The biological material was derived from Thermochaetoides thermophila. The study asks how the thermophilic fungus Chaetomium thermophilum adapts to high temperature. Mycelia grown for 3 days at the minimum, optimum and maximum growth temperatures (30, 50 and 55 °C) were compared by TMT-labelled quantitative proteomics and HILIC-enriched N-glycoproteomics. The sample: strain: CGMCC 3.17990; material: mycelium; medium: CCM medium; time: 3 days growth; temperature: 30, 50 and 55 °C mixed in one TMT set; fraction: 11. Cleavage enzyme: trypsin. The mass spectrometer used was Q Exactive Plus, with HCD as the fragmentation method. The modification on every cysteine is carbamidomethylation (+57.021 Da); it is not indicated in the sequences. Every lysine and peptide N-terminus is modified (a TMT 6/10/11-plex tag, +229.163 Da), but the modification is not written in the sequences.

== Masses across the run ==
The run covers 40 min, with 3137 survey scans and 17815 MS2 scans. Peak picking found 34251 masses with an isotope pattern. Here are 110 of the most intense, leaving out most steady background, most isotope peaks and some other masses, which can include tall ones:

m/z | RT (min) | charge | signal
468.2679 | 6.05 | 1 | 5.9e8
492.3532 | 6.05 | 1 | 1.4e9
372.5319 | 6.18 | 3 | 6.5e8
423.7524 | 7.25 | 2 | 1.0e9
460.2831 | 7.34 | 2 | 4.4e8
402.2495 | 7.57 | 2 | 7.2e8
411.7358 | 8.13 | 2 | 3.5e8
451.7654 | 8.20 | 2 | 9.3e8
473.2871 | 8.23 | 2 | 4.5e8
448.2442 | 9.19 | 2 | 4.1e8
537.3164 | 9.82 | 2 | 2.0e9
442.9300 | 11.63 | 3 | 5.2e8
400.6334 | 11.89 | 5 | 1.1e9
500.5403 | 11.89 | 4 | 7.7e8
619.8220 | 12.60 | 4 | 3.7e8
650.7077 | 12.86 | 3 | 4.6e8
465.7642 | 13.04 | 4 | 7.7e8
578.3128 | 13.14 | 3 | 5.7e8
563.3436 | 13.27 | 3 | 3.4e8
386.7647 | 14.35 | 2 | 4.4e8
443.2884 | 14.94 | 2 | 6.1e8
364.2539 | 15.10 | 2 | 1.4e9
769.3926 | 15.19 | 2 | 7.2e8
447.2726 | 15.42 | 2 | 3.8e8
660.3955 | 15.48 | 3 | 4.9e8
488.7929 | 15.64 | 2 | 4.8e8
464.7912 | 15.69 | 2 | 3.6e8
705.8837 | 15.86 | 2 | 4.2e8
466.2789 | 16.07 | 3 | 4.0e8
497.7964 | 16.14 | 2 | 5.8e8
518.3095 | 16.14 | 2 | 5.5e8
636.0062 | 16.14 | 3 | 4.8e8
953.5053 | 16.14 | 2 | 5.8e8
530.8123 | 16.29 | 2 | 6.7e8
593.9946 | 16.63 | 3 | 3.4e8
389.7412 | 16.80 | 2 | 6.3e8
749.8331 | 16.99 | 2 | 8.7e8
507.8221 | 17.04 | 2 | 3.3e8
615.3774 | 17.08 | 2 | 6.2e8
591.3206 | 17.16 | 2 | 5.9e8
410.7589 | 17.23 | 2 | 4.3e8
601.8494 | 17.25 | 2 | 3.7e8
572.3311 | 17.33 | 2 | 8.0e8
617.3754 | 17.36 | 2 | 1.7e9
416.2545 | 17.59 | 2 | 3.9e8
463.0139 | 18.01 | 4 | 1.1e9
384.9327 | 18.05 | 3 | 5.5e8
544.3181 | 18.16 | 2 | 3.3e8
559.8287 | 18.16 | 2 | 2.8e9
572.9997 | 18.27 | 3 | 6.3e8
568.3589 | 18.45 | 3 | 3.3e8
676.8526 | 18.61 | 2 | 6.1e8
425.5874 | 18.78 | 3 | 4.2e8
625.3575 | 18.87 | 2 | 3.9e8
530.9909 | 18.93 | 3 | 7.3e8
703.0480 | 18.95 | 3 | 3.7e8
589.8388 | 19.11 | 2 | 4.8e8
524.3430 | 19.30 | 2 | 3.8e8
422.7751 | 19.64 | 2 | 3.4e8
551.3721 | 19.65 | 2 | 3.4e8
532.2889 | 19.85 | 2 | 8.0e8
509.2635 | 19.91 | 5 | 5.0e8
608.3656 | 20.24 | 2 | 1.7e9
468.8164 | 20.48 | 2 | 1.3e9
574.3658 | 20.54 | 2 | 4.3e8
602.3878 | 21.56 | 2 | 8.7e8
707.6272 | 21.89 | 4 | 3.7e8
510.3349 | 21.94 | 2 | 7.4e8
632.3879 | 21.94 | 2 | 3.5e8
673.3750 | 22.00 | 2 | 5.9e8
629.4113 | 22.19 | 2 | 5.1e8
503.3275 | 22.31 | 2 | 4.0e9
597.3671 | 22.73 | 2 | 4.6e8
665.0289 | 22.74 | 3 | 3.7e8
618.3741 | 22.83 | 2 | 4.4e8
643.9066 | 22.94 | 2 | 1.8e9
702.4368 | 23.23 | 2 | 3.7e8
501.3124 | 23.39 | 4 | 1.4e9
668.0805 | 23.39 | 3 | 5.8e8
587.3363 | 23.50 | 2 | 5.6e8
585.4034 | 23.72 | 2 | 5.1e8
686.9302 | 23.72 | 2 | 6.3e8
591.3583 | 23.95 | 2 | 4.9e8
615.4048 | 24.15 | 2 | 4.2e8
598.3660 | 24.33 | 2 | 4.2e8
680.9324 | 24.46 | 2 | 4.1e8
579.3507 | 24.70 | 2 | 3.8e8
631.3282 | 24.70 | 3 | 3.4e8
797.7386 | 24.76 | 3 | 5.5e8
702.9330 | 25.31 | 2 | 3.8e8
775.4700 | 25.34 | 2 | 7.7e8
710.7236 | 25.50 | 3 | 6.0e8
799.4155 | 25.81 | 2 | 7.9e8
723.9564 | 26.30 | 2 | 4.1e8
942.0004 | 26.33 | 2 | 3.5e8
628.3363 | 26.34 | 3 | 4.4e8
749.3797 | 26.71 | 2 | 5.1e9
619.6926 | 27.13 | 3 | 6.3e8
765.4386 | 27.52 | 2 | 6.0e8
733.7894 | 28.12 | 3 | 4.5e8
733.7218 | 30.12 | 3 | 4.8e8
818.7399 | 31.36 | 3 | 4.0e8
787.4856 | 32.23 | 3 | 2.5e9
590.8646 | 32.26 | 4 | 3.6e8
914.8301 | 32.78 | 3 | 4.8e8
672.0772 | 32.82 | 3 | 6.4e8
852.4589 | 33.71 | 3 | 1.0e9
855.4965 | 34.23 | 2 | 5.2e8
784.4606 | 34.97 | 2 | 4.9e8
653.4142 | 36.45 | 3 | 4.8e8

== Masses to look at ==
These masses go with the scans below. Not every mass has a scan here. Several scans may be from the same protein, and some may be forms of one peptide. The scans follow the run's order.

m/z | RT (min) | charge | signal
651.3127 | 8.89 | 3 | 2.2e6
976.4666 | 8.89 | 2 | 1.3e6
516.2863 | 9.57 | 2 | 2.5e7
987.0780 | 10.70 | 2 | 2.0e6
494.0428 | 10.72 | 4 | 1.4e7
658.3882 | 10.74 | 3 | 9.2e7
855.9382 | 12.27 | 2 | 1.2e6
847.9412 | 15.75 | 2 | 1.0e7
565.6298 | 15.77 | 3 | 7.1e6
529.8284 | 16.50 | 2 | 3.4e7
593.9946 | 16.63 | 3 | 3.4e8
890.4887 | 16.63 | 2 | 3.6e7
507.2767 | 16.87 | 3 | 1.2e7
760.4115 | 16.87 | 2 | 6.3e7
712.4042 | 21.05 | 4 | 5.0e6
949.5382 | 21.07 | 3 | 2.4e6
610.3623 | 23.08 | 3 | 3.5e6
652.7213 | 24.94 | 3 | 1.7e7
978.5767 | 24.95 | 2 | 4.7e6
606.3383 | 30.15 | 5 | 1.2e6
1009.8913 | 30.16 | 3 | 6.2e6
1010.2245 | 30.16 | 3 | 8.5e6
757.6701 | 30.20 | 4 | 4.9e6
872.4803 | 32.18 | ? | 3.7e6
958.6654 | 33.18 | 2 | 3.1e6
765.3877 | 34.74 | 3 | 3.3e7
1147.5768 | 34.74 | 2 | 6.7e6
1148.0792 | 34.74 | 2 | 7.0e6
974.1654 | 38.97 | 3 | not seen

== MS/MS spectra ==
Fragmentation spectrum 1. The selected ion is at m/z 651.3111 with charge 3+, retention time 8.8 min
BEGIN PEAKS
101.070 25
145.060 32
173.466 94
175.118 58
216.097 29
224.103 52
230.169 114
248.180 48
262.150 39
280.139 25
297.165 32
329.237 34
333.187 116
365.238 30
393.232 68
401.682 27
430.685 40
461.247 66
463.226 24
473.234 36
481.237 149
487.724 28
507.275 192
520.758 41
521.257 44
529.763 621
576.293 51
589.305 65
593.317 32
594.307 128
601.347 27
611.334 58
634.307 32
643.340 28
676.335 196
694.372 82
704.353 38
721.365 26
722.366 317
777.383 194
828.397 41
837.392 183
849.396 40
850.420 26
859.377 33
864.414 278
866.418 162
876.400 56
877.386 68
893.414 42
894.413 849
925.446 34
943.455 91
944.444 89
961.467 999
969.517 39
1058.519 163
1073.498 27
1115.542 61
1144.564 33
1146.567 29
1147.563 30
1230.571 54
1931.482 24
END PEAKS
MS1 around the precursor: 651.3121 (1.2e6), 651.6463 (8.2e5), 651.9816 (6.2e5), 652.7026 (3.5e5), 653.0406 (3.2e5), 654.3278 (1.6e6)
Best hit: YNSQN[Deamidated]GPPSTSQQASR
Conf.: 0.99
Close rivals: none
From: EDC4-like protein pdc1 beta-propeller domain-containing protein (CTHT_0007720, G0RYS4, Chaetomium thermophilum)
Assignments: y1 175.12, y2 262.15, y3 333.19, y4 461.25, y5 589.31, y6 676.34, y7 777.38, y8 864.41, y9 961.47, y9(2+) 481.24, y10 1058.52, y10(2+) 529.76, y11 1115.54, y12 1230.57, b1 393.23, b2 507.28, b3 594.31, b4 722.37, b5 837.39, b6 894.41, y9-H2O 943.46, y9-NH3 944.44, y10-H2O(2+) 520.76, b3-H2O 576.29, b4-H2O 704.35, b6-H2O 876.40, b6-NH3 877.39, a1 365.24, a4 694.37, a6 866.42, internal-SQ 216.10, immonium Q 101.07, intact tag 230.17, y10-H2O(2+) iso1 521.26

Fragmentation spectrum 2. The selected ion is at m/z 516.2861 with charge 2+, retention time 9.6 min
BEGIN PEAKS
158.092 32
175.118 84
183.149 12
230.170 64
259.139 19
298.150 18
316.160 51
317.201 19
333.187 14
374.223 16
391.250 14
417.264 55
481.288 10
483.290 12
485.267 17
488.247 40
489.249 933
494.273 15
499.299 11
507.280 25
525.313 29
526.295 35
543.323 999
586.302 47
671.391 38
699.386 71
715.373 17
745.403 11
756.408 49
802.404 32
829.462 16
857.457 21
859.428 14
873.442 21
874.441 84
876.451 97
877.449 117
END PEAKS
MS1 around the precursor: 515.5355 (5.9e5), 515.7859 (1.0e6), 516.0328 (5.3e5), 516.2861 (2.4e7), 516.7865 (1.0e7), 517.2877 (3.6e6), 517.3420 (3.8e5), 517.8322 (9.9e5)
Best hit: SGDPIGTR
Conf.: 0.99
Close rivals: none
From: Large ribosomal subunit protein uL14m (CTHT_0021740, G0S3M0, Chaetomium thermophilum)
Assignments: y1 175.12, y3 333.19, y5 543.32, y7 715.37, b1 317.20, b2 374.22, b3 489.25, b4 586.30, b5 699.39, b6 756.41, b7 857.46, y1-NH3 158.09, y2-NH3 259.14, y3-NH3 316.16, y5-H2O 525.31, y5-NH3 526.30, a5 671.39, a7 829.46, p-H2O(2+) 507.28, intact tag 230.17

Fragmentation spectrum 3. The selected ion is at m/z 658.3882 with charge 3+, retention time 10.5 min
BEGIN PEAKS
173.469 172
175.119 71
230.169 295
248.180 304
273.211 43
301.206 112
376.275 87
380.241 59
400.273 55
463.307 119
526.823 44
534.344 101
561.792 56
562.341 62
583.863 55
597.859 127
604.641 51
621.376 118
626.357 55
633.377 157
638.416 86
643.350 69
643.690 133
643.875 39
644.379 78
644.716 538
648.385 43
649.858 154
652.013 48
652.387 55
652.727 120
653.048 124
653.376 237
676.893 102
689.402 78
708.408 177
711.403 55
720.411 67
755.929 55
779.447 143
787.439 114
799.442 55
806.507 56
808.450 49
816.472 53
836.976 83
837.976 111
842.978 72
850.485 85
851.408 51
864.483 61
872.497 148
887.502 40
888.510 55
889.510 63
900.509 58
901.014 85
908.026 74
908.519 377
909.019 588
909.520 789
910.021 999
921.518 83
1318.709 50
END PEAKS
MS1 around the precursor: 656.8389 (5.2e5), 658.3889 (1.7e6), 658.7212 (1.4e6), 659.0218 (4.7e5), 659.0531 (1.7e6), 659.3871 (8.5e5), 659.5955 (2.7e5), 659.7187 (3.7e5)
Best hit: AVVRPATQAAASSASK
Conf.: 0.99
Close rivals: none
From: NADH-ubiquinone oxidoreductase-like protein (CTHT_0029890, G0S8H4, Chaetomium thermophilum)
Assignments: y1 376.28, y2 463.31, y3 534.34, y4 621.38, y5 708.41, y6 779.45, y7 850.49, y8 921.52, y12 1318.71, y14(2+) 787.44, y15(2+) 836.98, b1 301.21, b2 400.27, b8(2+) 526.82, b9(2+) 562.34, b10(2+) 597.86, b11(2+) 633.38, b12(2+) 676.89, b13(2+) 720.41, b14(2+) 755.93, b15(2+) 799.44, b4-NH3 638.42, b6-NH3 806.51, b13-H2O(2+) 711.40, a1 273.21, p-H2O(3+) 652.39, intact tag 230.17, p-H2O(3+) iso1 652.73

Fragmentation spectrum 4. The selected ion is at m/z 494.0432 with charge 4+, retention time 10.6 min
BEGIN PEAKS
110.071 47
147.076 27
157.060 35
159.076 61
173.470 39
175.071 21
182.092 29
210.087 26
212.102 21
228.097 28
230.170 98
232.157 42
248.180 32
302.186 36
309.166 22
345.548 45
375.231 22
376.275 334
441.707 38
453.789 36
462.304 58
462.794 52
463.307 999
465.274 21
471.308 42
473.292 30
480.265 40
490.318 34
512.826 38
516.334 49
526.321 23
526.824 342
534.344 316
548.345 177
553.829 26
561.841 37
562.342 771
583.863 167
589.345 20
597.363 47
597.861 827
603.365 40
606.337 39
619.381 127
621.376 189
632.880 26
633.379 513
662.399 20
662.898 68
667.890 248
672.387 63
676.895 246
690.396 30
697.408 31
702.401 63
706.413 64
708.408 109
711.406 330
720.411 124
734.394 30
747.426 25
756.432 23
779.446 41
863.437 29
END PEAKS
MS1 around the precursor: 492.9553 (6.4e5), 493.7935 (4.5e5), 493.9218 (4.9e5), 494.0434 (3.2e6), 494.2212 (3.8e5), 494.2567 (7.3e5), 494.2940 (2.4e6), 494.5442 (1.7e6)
Same neutral mass as scan 3, in a different charge state and at about the same time. The peaks in common include scan 3's b12(2+), b13(2+), y1, y2, y3, y4, y5 and y6.
Best hit: AVVRPATQAAASSASK
Conf.: 0.99
Close rivals: none
From: NADH-ubiquinone oxidoreductase-like protein (CTHT_0029890, G0S8H4, Chaetomium thermophilum)
Assignments: y1 376.28, y2 463.31, y2(2+) 232.16, y3 534.34, y4 621.38, y5 708.41, y6 779.45, b7(2+) 462.79, b8(2+) 526.82, b9(2+) 562.34, b10(2+) 597.86, b11(2+) 633.38, b12(2+) 676.90, b13(2+) 720.41, y3-H2O 516.33, y4-H2O 603.37, y4-H2O(2+) 302.19, y5-H2O 690.40, b7-H2O(2+) 453.79, b9-NH3(2+) 553.83, b10-NH3(2+) 589.35, b12-H2O(2+) 667.89, b13-H2O(2+) 711.41, internal-SS-CO 147.08, internal-SS-H2O 157.06, internal-AS 159.08, internal-SS 175.07, intact tag 230.17

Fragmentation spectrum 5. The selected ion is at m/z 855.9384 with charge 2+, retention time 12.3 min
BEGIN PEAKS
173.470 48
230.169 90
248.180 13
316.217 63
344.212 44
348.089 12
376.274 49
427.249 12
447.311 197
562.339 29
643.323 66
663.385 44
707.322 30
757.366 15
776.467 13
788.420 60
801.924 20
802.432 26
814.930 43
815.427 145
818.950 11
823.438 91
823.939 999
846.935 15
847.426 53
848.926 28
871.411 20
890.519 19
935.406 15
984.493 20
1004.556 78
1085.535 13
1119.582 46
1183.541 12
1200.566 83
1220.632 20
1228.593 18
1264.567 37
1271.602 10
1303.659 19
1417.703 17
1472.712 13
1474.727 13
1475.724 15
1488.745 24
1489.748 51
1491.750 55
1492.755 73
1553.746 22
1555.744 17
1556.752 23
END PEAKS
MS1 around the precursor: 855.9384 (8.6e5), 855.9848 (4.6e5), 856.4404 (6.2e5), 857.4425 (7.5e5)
Best hit: NM[Oxidation]TDNNLTDAK
Conf.: 0.99
Close rivals: none
From: EDC4-like protein pdc1 beta-propeller domain-containing protein (CTHT_0007720, G0RYS4, Chaetomium thermophilum)
Assignments: y1 376.27, y2 447.31, y3 562.34, y4 663.39, y5 776.47, y6 890.52, y7 1004.56, y8 1119.58, y9 1220.63, b1 344.21, b4 707.32, b6 935.41, b9 1264.57, y10-CH4SO 1303.66, b2-CH4SO 427.25, b4-CH4SO 643.32, b5-CH4SO 757.37, b6-CH4SO 871.41, b7-CH4SO 984.49, b8-CH4SO 1085.54, b9-CH4SO 1200.57, b10-CH4SO 1271.60, a1 316.22, p-CH4SO(2+) 823.94, p-H2O(2+) 846.94, p-NH3(2+) 847.43, intact tag 230.17

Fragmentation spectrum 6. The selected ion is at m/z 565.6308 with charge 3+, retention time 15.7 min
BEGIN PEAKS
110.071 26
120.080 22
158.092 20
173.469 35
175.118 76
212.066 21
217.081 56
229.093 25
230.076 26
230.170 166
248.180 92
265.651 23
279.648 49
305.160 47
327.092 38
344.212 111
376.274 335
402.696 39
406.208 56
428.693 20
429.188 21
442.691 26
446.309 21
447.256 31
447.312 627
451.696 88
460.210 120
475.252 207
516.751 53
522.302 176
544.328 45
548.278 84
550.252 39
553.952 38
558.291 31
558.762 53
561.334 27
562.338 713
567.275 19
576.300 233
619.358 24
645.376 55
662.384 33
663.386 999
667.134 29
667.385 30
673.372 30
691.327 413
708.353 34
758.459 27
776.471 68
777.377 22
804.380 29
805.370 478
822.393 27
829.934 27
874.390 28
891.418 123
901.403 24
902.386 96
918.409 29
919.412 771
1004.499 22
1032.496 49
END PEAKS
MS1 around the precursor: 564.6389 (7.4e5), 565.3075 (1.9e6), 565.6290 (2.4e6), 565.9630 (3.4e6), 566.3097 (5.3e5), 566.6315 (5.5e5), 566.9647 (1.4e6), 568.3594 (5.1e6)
Against scan 5, this peptide measures about 15.99 Da lighter. Shared peaks include scan 5's b1, y1, y2, y3, y4 and y5. Shifted by that mass: scan 5's b4 to 691.33, b6 to 919.41.
Best hit: NMTDNNLTDAK
Conf.: 0.99
Close rivals: none
From: EDC4-like protein pdc1 beta-propeller domain-containing protein (CTHT_0007720, G0RYS4, Chaetomium thermophilum)
Assignments: y1 376.27, y2 447.31, y3 562.34, y4 663.39, y5 776.47, b1 344.21, b2 475.25, b3 576.30, b4 691.33, b5 805.37, b6 919.41, b7 1032.50, y3-H2O 544.33, y4-H2O 645.38, y5-H2O 758.46, b3-H2O 558.29, b6-H2O 901.40, b6-NH3 902.39, a2 447.26, a5 777.38, a6 891.42, a7 1004.50, internal-TD 217.08, internal-NN 229.09, internal-DN 230.08, intact tag 230.17

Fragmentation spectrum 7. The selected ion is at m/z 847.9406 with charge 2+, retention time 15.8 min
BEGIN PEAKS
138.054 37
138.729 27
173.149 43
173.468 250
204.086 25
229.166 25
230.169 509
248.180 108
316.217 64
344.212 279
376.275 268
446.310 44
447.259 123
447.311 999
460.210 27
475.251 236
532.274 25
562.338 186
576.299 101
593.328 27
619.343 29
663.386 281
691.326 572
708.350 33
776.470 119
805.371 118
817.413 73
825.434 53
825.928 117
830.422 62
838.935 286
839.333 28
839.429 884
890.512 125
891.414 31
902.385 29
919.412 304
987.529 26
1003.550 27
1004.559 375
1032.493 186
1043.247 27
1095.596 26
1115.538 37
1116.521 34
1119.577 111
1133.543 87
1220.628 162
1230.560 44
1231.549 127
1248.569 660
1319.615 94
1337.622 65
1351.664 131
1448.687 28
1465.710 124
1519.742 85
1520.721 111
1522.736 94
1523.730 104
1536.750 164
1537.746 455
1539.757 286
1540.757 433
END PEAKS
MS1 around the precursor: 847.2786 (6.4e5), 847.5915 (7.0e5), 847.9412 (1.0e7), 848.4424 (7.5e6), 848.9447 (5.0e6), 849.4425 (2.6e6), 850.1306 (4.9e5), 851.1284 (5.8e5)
The same neutral mass as scan 6, at another charge and at about the same time. Shared peaks include that scan's b5, b6, b7, y1, y2, y3, y4 and y5.
Best hit: NMTDNNLTDAK
Conf.: 0.99
Close rivals: none
From: EDC4-like protein pdc1 beta-propeller domain-containing protein (CTHT_0007720, G0RYS4, Chaetomium thermophilum)
Assignments: y1 376.28, y2 447.31, y3 562.34, y4 663.39, y5 776.47, y6 890.51, y7 1004.56, y8 1119.58, y9 1220.63, y10 1351.66, b1 344.21, b2 475.25, b3 576.30, b4 691.33, b5 805.37, b6 919.41, b7 1032.49, b8 1133.54, b9 1248.57, b10 1319.62, y7-NH3 987.53, b6-NH3 902.39, b8-H2O 1115.54, b8-NH3 1116.52, b9-H2O 1230.56, b9-NH3 1231.55, a1 316.22, a2 447.26, a6 891.41, p-H2O(2+) 838.94, p-NH3(2+) 839.43, intact tag 230.17

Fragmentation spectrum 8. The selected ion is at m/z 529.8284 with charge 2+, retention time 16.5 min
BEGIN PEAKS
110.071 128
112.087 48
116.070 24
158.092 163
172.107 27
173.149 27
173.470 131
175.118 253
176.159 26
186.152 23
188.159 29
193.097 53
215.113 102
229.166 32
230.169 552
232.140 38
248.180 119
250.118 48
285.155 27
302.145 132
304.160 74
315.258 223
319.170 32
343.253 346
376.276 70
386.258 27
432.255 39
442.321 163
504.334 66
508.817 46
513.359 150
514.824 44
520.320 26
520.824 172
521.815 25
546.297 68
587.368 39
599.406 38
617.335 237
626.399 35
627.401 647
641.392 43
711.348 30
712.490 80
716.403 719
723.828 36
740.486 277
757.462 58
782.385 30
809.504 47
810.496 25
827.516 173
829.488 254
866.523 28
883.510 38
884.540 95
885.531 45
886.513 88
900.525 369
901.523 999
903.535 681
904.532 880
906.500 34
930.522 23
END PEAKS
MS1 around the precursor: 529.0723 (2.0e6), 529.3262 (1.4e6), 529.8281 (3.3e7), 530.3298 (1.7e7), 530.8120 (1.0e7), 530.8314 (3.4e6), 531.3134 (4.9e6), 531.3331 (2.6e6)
Best hit: IVANISGR
Conf.: 0.99
Close rivals: none
From: EDC4-like protein pdc1 beta-propeller domain-containing protein (CTHT_0007720, G0RYS4, Chaetomium thermophilum)
Assignments: y1 175.12, y2 232.14, y3 319.17, y4 432.26, y5 546.30, y6 617.34, y7 716.40, b1 343.25, b2 442.32, b3 513.36, b4 627.40, b5 740.49, b6 827.52, b7 884.54, y1-NH3 158.09, y2-NH3 215.11, y3-NH3 302.15, b6-H2O 809.50, b6-NH3 810.50, b7-H2O 866.52, a1 315.26, a4 599.41, a5 712.49, p-H2O(2+) 520.82, internal-VAN 285.16, immonium R-NH3 112.09, intact tag 230.17

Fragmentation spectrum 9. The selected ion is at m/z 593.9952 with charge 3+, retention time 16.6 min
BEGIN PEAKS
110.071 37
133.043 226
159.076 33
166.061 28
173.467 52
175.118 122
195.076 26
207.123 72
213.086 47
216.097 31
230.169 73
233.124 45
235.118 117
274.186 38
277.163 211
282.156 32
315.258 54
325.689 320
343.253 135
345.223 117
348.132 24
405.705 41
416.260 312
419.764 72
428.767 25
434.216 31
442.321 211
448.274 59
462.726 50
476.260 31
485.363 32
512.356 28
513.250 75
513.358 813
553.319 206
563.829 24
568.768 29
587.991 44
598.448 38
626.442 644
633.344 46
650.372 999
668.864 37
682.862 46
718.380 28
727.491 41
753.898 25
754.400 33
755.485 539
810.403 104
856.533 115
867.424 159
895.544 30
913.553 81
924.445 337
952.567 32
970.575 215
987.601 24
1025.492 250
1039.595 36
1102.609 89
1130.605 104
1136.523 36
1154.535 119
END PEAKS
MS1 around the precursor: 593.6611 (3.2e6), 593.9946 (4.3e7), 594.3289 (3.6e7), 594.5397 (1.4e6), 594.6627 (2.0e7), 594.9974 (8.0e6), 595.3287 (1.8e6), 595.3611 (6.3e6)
Best hit: IVAIETGGCPHAAVR
Conf.: 0.99
Close rivals: none
From: Urease accessory protein ureG-like protein (CTHT_0002190, G0RZ97, Chaetomium thermophilum)
Assignments: y1 175.12, y2 274.19, y3 345.22, y4 416.26, y5 553.32, y5(2+) 277.16, y6 650.37, y6(2+) 325.69, y7 810.40, y7(2+) 405.71, y8 867.42, y8(2+) 434.22, y9 924.45, y9(2+) 462.73, y10 1025.49, y10(2+) 513.25, y11 1154.54, b1 343.25, b2 442.32, b3 513.36, b4 626.44, b5 755.49, b6 856.53, b7 913.55, b8 970.58, b9 1130.61, b11(2+) 682.86, b12(2+) 718.38, b13(2+) 753.90, y6-NH3 633.34, y11-H2O 1136.52, y11-H2O(2+) 568.77, b7-H2O 895.54, b8-H2O 952.57, a1 315.26, a3 485.36, a4 598.45, a5 727.49, a9 1102.61, p-H2O(3+) 587.99, internal-TG 159.08, internal-PH-CO 207.12, internal-TGG 216.10, internal-PH 235.12, internal-PHAAV 476.26, immonium H 110.07, immonium C(cam) 133.04, intact tag 230.17, b13(2+) iso1 754.40

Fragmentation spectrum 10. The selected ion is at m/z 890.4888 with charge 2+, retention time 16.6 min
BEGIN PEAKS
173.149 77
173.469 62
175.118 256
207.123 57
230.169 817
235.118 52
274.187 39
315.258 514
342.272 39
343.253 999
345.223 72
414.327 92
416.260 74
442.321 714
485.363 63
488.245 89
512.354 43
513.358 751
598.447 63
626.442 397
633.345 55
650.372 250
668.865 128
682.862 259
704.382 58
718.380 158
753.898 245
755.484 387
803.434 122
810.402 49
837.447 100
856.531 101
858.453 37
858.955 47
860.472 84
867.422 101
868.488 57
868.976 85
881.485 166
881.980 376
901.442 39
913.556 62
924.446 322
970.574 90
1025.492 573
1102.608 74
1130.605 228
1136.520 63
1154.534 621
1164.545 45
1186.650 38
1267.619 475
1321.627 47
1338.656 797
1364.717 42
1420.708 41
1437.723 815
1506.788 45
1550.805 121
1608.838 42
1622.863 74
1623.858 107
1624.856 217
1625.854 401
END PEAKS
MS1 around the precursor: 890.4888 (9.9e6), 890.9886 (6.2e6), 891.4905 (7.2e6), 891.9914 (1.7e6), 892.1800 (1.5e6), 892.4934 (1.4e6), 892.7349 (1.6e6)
The same neutral mass as scan 9, at another charge and at about the same time. Recurring here: scan 9's y3, y4, y6, y7, y8, y9, y10 and y11.
Best hit: IVAIETGGCPHAAVR
Conf.: 0.99
Close rivals: none
From: Urease accessory protein ureG-like protein (CTHT_0002190, G0RZ97, Chaetomium thermophilum)
Assignments: y1 175.12, y2 274.19, y3 345.22, y4 416.26, y6 650.37, y7 810.40, y8 867.42, y9 924.45, y10 1025.49, y11 1154.53, y12 1267.62, y13 1338.66, y14 1437.72, b1 343.25, b2 442.32, b3 513.36, b4 626.44, b5 755.48, b6 856.53, b7 913.56, b8 970.57, b9 1130.61, b11 1364.72, b11(2+) 682.86, b12(2+) 718.38, b13 1506.79, b13(2+) 753.90, b14(2+) 803.43, y6-NH3 633.35, y11-H2O 1136.52, y13-NH3 1321.63, y14-NH3 1420.71, a1 315.26, a2 414.33, a3 485.36, a4 598.45, a9 1102.61, p-H2O(2+) 881.49, p-NH3(2+) 881.98, internal-PH-CO 207.12, internal-PH 235.12, intact tag 230.17

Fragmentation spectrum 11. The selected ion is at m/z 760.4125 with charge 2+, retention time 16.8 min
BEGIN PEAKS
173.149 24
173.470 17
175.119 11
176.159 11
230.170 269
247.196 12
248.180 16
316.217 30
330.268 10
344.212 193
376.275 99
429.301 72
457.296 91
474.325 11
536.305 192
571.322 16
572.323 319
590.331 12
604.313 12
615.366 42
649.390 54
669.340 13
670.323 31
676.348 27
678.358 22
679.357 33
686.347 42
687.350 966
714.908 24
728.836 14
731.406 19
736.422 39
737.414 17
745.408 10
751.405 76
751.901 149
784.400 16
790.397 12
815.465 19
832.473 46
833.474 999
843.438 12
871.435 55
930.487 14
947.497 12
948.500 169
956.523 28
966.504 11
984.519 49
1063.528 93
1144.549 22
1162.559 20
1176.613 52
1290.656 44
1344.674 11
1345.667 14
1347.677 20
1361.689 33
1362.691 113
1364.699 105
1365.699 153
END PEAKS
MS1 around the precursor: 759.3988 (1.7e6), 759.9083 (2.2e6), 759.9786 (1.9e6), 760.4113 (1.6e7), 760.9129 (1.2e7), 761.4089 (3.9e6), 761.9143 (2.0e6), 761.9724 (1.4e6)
Best hit: NIDDPSICK
Conf.: 0.99
Close rivals: none
From: Putative actin cortical patch component protein (CTHT_0046070, G0S9J1, Chaetomium thermophilum)
Assignments: y1 376.28, y2 536.31, y3 649.39, y4 736.42, y5 833.47, y6 948.50, y7 1063.53, y8 1176.61, b1 344.21, b2 457.30, b3 572.32, b4 687.35, b5 784.40, b6 871.44, b7 984.52, b8 1144.55, y5-H2O 815.47, y6-H2O 930.49, b4-H2O 669.34, b4-NH3 670.32, b7-H2O 966.50, a1 316.22, a2 429.30, a6 843.44, a7 956.52, p-H2O(2+) 751.41, p-NH3(2+) 751.90, intact tag 230.17

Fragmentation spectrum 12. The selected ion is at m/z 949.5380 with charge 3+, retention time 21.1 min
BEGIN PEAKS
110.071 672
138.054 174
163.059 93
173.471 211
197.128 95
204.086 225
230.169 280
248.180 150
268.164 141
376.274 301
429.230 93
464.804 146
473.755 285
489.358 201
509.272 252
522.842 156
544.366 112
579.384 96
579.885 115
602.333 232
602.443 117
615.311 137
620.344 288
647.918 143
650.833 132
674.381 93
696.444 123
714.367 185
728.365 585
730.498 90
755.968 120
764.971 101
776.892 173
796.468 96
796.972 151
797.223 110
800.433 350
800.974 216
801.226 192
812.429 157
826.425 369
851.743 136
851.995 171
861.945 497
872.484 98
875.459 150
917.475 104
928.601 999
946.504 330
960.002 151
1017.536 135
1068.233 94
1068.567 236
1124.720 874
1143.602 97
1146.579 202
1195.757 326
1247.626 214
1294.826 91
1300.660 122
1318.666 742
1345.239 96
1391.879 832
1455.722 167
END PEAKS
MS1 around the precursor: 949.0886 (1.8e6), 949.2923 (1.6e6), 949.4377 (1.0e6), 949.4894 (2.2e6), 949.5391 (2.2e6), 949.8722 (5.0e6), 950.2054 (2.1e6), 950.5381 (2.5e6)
Best hit: TSTTPSAAAETAHPVAPVPTQILK
Conf.: 0.99
Close rivals: none
From: EDC4-like protein pdc1 beta-propeller domain-containing protein (CTHT_0007720, G0RYS4, Chaetomium thermophilum)
Assignments: y1 376.27, y2 489.36, y3 602.44, y4 730.50, y6 928.60, y6(2+) 464.80, y8 1124.72, y9 1195.76, y10 1294.83, y10(2+) 647.92, y11 1391.88, y11(2+) 696.44, y12(2+) 764.97, b4 620.34, b7 875.46, b8 946.50, b9 1017.54, b10 1146.58, b11 1247.63, b12 1318.67, b13 1455.72, b13(2+) 728.37, b14(2+) 776.89, b15(2+) 826.43, b16(2+) 861.95, b18(2+) 960.00, y12-H2O(2+) 755.97, b4-H2O 602.33, b12-H2O 1300.66, internal-PV 197.13, internal-PVA 268.16, immonium H 110.07, intact tag 230.17

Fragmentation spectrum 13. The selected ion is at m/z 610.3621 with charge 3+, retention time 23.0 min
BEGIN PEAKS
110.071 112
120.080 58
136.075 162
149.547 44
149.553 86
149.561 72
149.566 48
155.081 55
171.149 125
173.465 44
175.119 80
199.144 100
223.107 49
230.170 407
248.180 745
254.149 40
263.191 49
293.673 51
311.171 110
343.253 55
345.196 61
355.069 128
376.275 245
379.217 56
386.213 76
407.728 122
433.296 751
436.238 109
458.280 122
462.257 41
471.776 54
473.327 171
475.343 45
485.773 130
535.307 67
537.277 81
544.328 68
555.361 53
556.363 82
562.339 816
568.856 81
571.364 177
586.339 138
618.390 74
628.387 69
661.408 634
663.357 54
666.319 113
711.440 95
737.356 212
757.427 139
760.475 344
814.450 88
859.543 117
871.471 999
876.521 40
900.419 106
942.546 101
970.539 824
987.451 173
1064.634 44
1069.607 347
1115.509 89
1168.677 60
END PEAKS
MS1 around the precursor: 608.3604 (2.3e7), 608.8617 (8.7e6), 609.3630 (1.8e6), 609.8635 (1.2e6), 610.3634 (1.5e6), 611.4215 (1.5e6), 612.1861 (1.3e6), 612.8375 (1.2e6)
Best hit: EVIGEGGVVVVEGK
Conf.: 0.99
Close rivals: none
From: Threonylcarbamoyl-AMP synthase (CTHT_0057130, G0SCG4, Chaetomium thermophilum)
Assignments: y1 376.28, y2 433.30, y3 562.34, y4 661.41, y5 760.48, y6 859.54, b2 458.28, b3 571.36, b4 628.39, b5 757.43, b6 814.45, b7 871.47, b8 970.54, b9 1069.61, b10 1168.68, y3-H2O 544.33, a8 942.55, internal-VV-CO 171.15, internal-VV 199.14, intact tag 230.17

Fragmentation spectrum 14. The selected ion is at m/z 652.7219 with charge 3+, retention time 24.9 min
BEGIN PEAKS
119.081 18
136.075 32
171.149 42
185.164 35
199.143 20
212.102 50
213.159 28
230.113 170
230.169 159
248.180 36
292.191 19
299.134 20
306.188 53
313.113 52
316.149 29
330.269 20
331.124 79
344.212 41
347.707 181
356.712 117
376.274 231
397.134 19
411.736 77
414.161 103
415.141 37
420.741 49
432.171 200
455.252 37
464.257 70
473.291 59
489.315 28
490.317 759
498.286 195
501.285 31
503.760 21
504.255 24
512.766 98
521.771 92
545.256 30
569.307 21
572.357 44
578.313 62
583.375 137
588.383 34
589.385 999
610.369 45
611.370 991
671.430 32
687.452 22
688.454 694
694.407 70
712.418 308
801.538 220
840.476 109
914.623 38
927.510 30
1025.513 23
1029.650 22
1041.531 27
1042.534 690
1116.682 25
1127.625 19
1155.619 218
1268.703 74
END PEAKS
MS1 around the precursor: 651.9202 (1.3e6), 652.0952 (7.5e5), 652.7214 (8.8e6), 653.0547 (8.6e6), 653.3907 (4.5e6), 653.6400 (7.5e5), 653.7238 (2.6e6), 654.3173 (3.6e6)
Best hit: GGPGITQSDLLVVNK
Conf.: 0.99
Close rivals: none
From: Urease accessory protein ureG-like protein (CTHT_0002190, G0RZ97, Chaetomium thermophilum)
Assignments: y1 376.27, y2 490.32, y3 589.39, y4 688.45, y5 801.54, y6 914.62, y7 1029.65, y8 1116.68, b2 344.21, b4 498.29, b5 611.37, b6 712.42, b7 840.48, b8 927.51, b9 1042.53, b10 1155.62, b11 1268.70, y2-NH3 473.29, y3-NH3 572.36, y4-NH3 671.43, b6-H2O 694.41, b9-NH3 1025.51, a5 583.38, a10 1127.63, internal-VV-CO 171.15, internal-LV-CO 185.16, internal-VV 199.14, internal-GPG 212.10, internal-LV 213.16, internal-TQ 230.11, internal-QSD-H2O 313.11, internal-SDL 316.15, internal-QSD 331.12, internal-TQSD 432.17, intact tag 230.17

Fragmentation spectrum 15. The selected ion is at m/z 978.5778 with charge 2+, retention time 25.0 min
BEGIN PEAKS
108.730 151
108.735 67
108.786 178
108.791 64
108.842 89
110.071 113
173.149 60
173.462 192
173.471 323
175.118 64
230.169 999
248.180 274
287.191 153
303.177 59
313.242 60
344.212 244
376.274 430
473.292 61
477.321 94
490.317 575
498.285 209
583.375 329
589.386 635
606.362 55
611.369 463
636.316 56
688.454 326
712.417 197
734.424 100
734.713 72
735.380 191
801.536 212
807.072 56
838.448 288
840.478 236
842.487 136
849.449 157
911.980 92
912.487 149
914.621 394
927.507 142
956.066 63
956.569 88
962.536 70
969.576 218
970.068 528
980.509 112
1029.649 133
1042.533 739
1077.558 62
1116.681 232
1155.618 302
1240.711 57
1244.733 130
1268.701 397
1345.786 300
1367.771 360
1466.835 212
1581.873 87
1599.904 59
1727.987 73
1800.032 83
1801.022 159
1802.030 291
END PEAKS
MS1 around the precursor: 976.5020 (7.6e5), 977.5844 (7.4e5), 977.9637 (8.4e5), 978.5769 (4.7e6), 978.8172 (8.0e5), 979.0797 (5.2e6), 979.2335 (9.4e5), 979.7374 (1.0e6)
Same neutral mass as scan 14, at another charge and at about the same time. The peaks in common include that scan's y1, y2, y3, y4, y5, y6, y7 and y8.
Best hit: GGPGITQSDLLVVNK
Conf.: 0.99
Close rivals: none
From: Urease accessory protein ureG-like protein (CTHT_0002190, G0RZ97, Chaetomium thermophilum)
Assignments: y1 376.27, y2 490.32, y3 589.39, y4 688.45, y5 801.54, y6 914.62, y7 1029.65, y8 1116.68, y9 1244.73, y10 1345.79, b1 287.19, b2 344.21, b4 498.29, b5 611.37, b6 712.42, b7 840.48, b8 927.51, b9 1042.53, b10 1155.62, b11 1268.70, b12 1367.77, b13 1466.84, y2-NH3 473.29, a5 583.38, a11 1240.71, p-H2O(2+) 969.58, p-NH3(2+) 970.07, intact tag 230.17

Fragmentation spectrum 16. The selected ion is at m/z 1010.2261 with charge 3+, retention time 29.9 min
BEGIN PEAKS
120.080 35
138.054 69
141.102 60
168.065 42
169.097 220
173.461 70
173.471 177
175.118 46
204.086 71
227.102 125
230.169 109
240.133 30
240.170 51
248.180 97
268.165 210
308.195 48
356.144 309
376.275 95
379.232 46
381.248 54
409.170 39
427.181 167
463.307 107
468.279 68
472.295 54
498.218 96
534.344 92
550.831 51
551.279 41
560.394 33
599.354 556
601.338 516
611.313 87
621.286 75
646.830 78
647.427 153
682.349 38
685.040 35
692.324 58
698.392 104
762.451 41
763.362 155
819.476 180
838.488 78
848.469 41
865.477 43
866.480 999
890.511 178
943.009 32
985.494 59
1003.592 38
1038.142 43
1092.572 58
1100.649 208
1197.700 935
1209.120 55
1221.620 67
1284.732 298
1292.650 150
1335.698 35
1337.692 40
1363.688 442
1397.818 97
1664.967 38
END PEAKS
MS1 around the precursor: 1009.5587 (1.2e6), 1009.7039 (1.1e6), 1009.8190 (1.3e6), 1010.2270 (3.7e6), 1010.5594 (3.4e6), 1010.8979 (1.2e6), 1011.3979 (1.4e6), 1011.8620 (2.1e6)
Best hit: ELEPPAPEEAAPAVLSPPIAGDLASK isolated at M+1
Conf.: 0.99
Close rivals: none
From: EDC4-like protein pdc1 beta-propeller domain-containing protein (CTHT_0007720, G0RYS4, Chaetomium thermophilum)
Assignments: y1 376.28, y2 463.31, y3 534.34, y4 647.43, y5 762.45, y6 819.48, y7 890.51, y8 1003.59, y9 1100.65, y9(2+) 550.83, y10 1197.70, y10(2+) 599.35, y11 1284.73, y12 1397.82, y15 1664.97, b2 472.30, b3 601.34, b4 698.39, b6 866.48, b8 1092.57, b9 1221.62, b10 1292.65, b11 1363.69, b6-H2O 848.47, a6 838.49, a11 1335.70, internal-PA-CO 141.10, internal-PA 169.10, internal-EP 227.10, internal-AAP 240.13, internal-PAV 268.17, internal-PPI 308.20, internal-PEE 356.14, internal-PPIA 379.23, internal-PAVL 381.25, internal-APEE 427.18, internal-PAVLS 468.28, internal-PEEAA 498.22, internal-PPIAGD 551.28, internal-PPAPEE 621.29, intact tag 230.17

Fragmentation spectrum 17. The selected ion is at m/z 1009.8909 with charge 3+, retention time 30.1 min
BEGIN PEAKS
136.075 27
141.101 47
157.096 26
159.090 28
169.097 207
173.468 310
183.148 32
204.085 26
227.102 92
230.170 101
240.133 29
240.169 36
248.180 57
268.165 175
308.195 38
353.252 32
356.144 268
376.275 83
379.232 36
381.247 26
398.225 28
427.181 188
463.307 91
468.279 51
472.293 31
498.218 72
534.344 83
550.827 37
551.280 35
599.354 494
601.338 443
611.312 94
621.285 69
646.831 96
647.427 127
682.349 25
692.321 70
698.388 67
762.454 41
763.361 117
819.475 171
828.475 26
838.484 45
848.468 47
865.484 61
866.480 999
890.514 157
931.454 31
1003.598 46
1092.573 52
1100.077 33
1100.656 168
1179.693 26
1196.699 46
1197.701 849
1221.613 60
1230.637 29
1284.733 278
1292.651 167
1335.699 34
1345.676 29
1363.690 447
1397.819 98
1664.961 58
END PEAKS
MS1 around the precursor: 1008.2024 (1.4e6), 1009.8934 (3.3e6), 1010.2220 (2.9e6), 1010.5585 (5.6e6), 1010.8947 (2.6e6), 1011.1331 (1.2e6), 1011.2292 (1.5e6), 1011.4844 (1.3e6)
Best hit: ELEPPAPEEAAPAVLSPPIAGDLASK
Conf.: 0.99
Close rivals: none
From: EDC4-like protein pdc1 beta-propeller domain-containing protein (CTHT_0007720, G0RYS4, Chaetomium thermophilum)
Assignments: y1 376.28, y2 463.31, y3 534.34, y4 647.43, y5 762.45, y6 819.48, y7 890.51, y8 1003.60, y9 1100.66, y9(2+) 550.83, y10 1197.70, y10(2+) 599.35, y11 1284.73, y12 1397.82, y15 1664.96, b2 472.29, b3 601.34, b4 698.39, b6 866.48, b8 1092.57, b9 1221.61, b10 1292.65, b11 1363.69, y10-H2O 1179.69, b6-H2O 848.47, b11-H2O 1345.68, a6 838.48, a11 1335.70, internal-PA-CO 141.10, internal-PA 169.10, internal-EP 227.10, internal-AAP 240.13, internal-PAV 268.17, internal-PPI 308.20, internal-PEE 356.14, internal-PPIA 379.23, internal-PAVL 381.25, internal-APEE 427.18, internal-PAVLS 468.28, internal-PEEAA 498.22, internal-PPIAGD 551.28, internal-PPAPEE 621.29, intact tag 230.17

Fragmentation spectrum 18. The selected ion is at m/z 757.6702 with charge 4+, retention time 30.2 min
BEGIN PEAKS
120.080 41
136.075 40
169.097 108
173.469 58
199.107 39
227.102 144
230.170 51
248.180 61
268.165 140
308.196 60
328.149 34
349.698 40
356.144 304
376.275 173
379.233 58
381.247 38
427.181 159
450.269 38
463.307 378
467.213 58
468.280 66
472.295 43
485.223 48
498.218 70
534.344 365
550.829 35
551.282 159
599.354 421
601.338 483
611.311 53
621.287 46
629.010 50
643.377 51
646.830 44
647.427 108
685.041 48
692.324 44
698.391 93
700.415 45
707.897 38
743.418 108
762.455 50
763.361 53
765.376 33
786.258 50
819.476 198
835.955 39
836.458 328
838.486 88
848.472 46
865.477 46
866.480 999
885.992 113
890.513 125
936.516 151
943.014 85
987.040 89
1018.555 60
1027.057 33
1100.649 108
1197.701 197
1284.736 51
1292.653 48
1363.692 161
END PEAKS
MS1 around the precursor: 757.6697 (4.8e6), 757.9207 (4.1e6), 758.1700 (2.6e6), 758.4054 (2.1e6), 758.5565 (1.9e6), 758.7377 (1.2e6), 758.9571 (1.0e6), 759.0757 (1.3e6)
Same neutral mass as scan 17, in a different charge state and at about the same time. Recurring here: scan 17's y5, y6, y7, y9, y9(2+), y10, y10(2+) and y11.
Best hit: ELEPPAPEEAAPAVLSPPIAGDLASK
Conf.: 0.99
Close rivals: none
From: EDC4-like protein pdc1 beta-propeller domain-containing protein (CTHT_0007720, G0RYS4, Chaetomium thermophilum)
Assignments: y1 376.28, y2 463.31, y3 534.34, y4 647.43, y5 762.46, y6 819.48, y7 890.51, y9 1100.65, y9(2+) 550.83, y10 1197.70, y10(2+) 599.35, y11 1284.74, b2 472.30, b3 601.34, b4 698.39, b6 866.48, b10 1292.65, b11 1363.69, b6-H2O 848.47, a6 838.49, internal-PA 169.10, internal-EP-CO 199.11, internal-EP 227.10, internal-PAV 268.17, internal-PPI 308.20, internal-PEE 356.14, internal-PPIA 379.23, internal-PAVL 381.25, internal-APEE 427.18, internal-PAVLS 468.28, internal-PEEAA 498.22, internal-PPIAGD 551.28, internal-PPAPEE 621.29, intact tag 230.17

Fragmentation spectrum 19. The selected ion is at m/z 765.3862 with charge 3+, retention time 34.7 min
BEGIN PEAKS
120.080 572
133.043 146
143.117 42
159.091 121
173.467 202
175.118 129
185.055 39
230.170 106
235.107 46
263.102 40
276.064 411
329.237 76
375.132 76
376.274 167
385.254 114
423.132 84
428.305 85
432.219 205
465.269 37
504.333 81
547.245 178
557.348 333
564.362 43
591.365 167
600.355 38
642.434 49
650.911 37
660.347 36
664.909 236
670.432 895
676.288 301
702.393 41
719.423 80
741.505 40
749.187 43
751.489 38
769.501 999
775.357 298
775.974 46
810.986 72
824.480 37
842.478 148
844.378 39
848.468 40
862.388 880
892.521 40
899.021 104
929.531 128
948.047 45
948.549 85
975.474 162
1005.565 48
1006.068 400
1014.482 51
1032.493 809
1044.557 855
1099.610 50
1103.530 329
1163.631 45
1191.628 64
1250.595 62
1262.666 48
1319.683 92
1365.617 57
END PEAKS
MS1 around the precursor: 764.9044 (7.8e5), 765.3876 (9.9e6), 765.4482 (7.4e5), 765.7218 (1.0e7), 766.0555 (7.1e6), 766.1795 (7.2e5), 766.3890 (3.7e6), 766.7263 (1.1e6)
Best hit: VVELVCDFAGLSVEDQER
Conf.: 0.99
Close rivals: none
From: Amidohydrolase-related domain-containing protein (CTHT_0051770, G0SDH2, Chaetomium thermophilum)
Assignments: y1 175.12, y3 432.22, y4 547.25, y5 676.29, y6 775.36, y7 862.39, y8 975.47, y9 1032.49, y10 1103.53, y11 1250.60, y12 1365.62, b1 329.24, b2 428.31, b3 557.35, b4 670.43, b5 769.50, b6 929.53, b7 1044.56, b8 1191.63, b9 1262.67, b10 1319.68, y7-H2O 844.38, y9-H2O 1014.48, b5-H2O 751.49, a4 642.43, a5 741.51, a8 1163.63, internal-DF-CO 235.11, internal-DF 263.10, internal-CD 276.06, internal-VCD 375.13, internal-CDF 423.13, immonium F 120.08, immonium C(cam) 133.04, intact tag 230.17

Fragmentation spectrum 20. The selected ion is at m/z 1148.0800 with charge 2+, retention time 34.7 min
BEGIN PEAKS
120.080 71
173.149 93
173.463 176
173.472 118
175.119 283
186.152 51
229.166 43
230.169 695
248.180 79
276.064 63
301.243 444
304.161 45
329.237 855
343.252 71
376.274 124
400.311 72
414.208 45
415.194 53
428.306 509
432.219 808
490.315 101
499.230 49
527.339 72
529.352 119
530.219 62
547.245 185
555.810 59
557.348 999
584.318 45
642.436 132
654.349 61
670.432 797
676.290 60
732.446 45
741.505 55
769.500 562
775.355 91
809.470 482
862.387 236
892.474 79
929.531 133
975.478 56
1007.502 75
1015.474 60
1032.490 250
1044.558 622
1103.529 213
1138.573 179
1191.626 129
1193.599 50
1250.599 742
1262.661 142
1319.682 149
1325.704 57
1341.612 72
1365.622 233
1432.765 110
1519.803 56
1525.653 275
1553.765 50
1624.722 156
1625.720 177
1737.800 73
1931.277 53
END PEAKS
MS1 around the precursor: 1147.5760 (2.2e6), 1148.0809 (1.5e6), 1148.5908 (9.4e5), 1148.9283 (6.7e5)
Best hit: VVELVCDFAGLSVEDQER isolated at M+1
Conf.: 0.99
Close rivals: none
From: Amidohydrolase-related domain-containing protein (CTHT_0051770, G0SDH2, Chaetomium thermophilum)
Assignments: y1 175.12, y2 304.16, y3 432.22, y4 547.25, y5 676.29, y6 775.36, y7 862.39, y8 975.48, y9 1032.49, y10 1103.53, y11 1250.60, y12 1365.62, y13 1525.65, y14 1624.72, y15 1737.80, b1 329.24, b2 428.31, b3 557.35, b4 670.43, b5 769.50, b6 929.53, b7 1044.56, b8 1191.63, b9 1262.66, b10 1319.68, b11 1432.77, b12 1519.80, y3-H2O 414.21, y3-NH3 415.19, y4-NH3 530.22, y9-NH3 1015.47, a1 301.24, a2 400.31, a3 529.35, a4 642.44, a5 741.51, p-H2O(2+) 1138.57, internal-CD 276.06, immonium F 120.08, intact tag 230.17, y14 iso1 1625.72

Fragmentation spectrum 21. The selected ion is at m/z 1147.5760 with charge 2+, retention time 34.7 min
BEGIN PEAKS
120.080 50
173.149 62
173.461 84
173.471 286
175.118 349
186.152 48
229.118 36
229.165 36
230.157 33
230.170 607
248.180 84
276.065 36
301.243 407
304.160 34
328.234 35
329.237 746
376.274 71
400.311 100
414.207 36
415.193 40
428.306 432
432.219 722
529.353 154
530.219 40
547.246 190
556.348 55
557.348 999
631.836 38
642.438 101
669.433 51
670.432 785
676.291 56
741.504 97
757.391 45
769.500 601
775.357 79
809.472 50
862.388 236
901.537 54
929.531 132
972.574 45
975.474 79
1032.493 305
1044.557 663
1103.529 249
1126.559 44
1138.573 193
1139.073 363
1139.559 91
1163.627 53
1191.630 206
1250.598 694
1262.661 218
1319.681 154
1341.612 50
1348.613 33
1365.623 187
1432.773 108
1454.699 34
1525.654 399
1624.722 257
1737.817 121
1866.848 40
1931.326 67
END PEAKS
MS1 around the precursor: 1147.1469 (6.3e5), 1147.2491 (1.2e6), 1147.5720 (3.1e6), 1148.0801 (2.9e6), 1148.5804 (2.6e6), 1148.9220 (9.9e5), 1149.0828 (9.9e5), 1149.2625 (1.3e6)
The same neutral mass as scan 19, in a different charge state and at about the same time. Shared peaks include that scan's y5, y6, y7, y8, y9, y10, y11 and y12.
Best hit: VVELVCDFAGLSVEDQER
Conf.: 0.99
Close rivals: none
From: Amidohydrolase-related domain-containing protein (CTHT_0051770, G0SDH2, Chaetomium thermophilum)
Assignments: y1 175.12, y2 304.16, y3 432.22, y4 547.25, y5 676.29, y6 775.36, y7 862.39, y8 975.47, y9 1032.49, y10 1103.53, y11 1250.60, y12 1365.62, y13 1525.65, y14 1624.72, y15 1737.82, y16 1866.85, b1 329.24, b2 428.31, b3 557.35, b4 670.43, b5 769.50, b6 929.53, b7 1044.56, b8 1191.63, b9 1262.66, b10 1319.68, b11 1432.77, y3-H2O 414.21, y3-NH3 415.19, y4-NH3 530.22, a1 301.24, a2 400.31, a3 529.35, a4 642.44, a5 741.50, a6 901.54, a8 1163.63, p-H2O(2+) 1138.57, p-NH3(2+) 1139.07, internal-VE 229.12, internal-CD 276.07, immonium F 120.08, intact tag 230.17

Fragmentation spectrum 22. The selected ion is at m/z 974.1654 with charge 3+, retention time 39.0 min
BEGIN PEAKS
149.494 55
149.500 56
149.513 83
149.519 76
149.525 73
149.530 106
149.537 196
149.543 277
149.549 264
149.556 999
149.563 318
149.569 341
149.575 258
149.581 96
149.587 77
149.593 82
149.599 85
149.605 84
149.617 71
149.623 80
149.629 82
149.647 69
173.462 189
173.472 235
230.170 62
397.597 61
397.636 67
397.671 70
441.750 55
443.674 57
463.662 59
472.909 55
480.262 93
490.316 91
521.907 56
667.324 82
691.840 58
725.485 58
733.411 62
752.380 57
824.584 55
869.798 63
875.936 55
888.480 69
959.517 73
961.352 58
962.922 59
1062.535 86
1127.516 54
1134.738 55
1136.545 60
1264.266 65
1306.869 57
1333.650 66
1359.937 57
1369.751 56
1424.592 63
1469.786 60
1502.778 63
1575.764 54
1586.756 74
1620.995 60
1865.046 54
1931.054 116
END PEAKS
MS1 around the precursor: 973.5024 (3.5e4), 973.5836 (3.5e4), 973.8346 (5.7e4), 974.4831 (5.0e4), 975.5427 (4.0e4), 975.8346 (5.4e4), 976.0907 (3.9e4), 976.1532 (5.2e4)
Best hit: no reliable match

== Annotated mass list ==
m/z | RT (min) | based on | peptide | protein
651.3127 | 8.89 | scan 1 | YNSQN[Deamidated]GPPSTSQQASR | EDC4-like protein pdc1 beta-propeller domain-containing protein (G0RYS4)
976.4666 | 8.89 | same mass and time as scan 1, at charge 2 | YNSQN[Deamidated]GPPSTSQQASR | EDC4-like protein pdc1 beta-propeller domain-containing protein (G0RYS4)
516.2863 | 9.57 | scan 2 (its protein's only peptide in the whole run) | SGDPIGTR | Large ribosomal subunit protein uL14m (G0S3M0) (rests on one peptide)
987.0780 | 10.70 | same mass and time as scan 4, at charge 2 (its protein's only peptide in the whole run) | AVVRPATQAAASSASK | NADH-ubiquinone oxidoreductase-like protein (G0S8H4) (rests on one peptide)
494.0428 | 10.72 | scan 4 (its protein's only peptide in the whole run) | AVVRPATQAAASSASK | NADH-ubiquinone oxidoreductase-like protein (G0S8H4) (rests on one peptide)
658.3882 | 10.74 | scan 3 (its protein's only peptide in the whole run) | AVVRPATQAAASSASK | NADH-ubiquinone oxidoreductase-like protein (G0S8H4) (rests on one peptide)
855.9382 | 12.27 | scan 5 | NM[Oxidation]TDNNLTDAK | EDC4-like protein pdc1 beta-propeller domain-containing protein (G0RYS4)
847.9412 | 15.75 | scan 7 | NMTDNNLTDAK | EDC4-like protein pdc1 beta-propeller domain-containing protein (G0RYS4)
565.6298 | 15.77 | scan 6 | NMTDNNLTDAK | EDC4-like protein pdc1 beta-propeller domain-containing protein (G0RYS4)
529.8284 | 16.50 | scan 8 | IVANISGR | EDC4-like protein pdc1 beta-propeller domain-containing protein (G0RYS4)
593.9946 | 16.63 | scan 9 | IVAIETGGCPHAAVR | Urease accessory protein ureG-like protein (G0RZ97)
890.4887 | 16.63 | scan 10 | IVAIETGGCPHAAVR | Urease accessory protein ureG-like protein (G0RZ97)
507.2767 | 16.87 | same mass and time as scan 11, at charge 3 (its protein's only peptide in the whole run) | NIDDPSICK | Putative actin cortical patch component protein (G0S9J1) (rests on one peptide)
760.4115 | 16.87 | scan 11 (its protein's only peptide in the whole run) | NIDDPSICK | Putative actin cortical patch component protein (G0S9J1) (rests on one peptide)
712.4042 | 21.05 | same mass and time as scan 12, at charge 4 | TSTTPSAAAETAHPVAPVPTQILK | EDC4-like protein pdc1 beta-propeller domain-containing protein (G0RYS4)
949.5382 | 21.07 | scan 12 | TSTTPSAAAETAHPVAPVPTQILK | EDC4-like protein pdc1 beta-propeller domain-containing protein (G0RYS4)
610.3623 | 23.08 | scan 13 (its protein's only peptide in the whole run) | EVIGEGGVVVVEGK | Threonylcarbamoyl-AMP synthase (G0SCG4) (rests on one peptide)
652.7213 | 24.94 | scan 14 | GGPGITQSDLLVVNK | Urease accessory protein ureG-like protein (G0RZ97)
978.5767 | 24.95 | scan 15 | GGPGITQSDLLVVNK | Urease accessory protein ureG-like protein (G0RZ97)
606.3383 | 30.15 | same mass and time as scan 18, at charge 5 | ELEPPAPEEAAPAVLSPPIAGDLASK | EDC4-like protein pdc1 beta-propeller domain-containing protein (G0RYS4)
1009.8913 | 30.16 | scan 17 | ELEPPAPEEAAPAVLSPPIAGDLASK | EDC4-like protein pdc1 beta-propeller domain-containing protein (G0RYS4)
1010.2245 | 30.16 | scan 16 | ELEPPAPEEAAPAVLSPPIAGDLASK isolated at M+1 | EDC4-like protein pdc1 beta-propeller domain-containing protein (G0RYS4)
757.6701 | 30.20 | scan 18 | ELEPPAPEEAAPAVLSPPIAGDLASK | EDC4-like protein pdc1 beta-propeller domain-containing protein (G0RYS4)
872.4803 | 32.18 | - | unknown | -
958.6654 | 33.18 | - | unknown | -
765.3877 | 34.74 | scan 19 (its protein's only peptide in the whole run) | VVELVCDFAGLSVEDQER | Amidohydrolase-related domain-containing protein (G0SDH2) (rests on one peptide)
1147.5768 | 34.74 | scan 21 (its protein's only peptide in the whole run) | VVELVCDFAGLSVEDQER | Amidohydrolase-related domain-containing protein (G0SDH2) (rests on one peptide)
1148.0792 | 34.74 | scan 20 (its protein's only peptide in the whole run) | VVELVCDFAGLSVEDQER isolated at M+1 | Amidohydrolase-related domain-containing protein (G0SDH2) (rests on one peptide)
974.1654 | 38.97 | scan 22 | unknown | -

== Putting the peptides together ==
- Scans 1, 5, 6, 7, 8, 12, 16, 17 and 18: 5 peptides of EDC4-like protein pdc1 beta-propeller domain-containing protein (CTHT_0007720, G0RYS4, Chaetomium thermophilum). These scans cover residues 149-164, 339-362, 453-478, 1133-1143 and 1180-1187 of its 1659 residues.
- Scans 9, 10, 14 and 15: 2 peptides of Urease accessory protein ureG-like protein (CTHT_0002190, G0RZ97, Chaetomium thermophilum). These scans cover residues 106-120 and 179-193 of its 269 residues.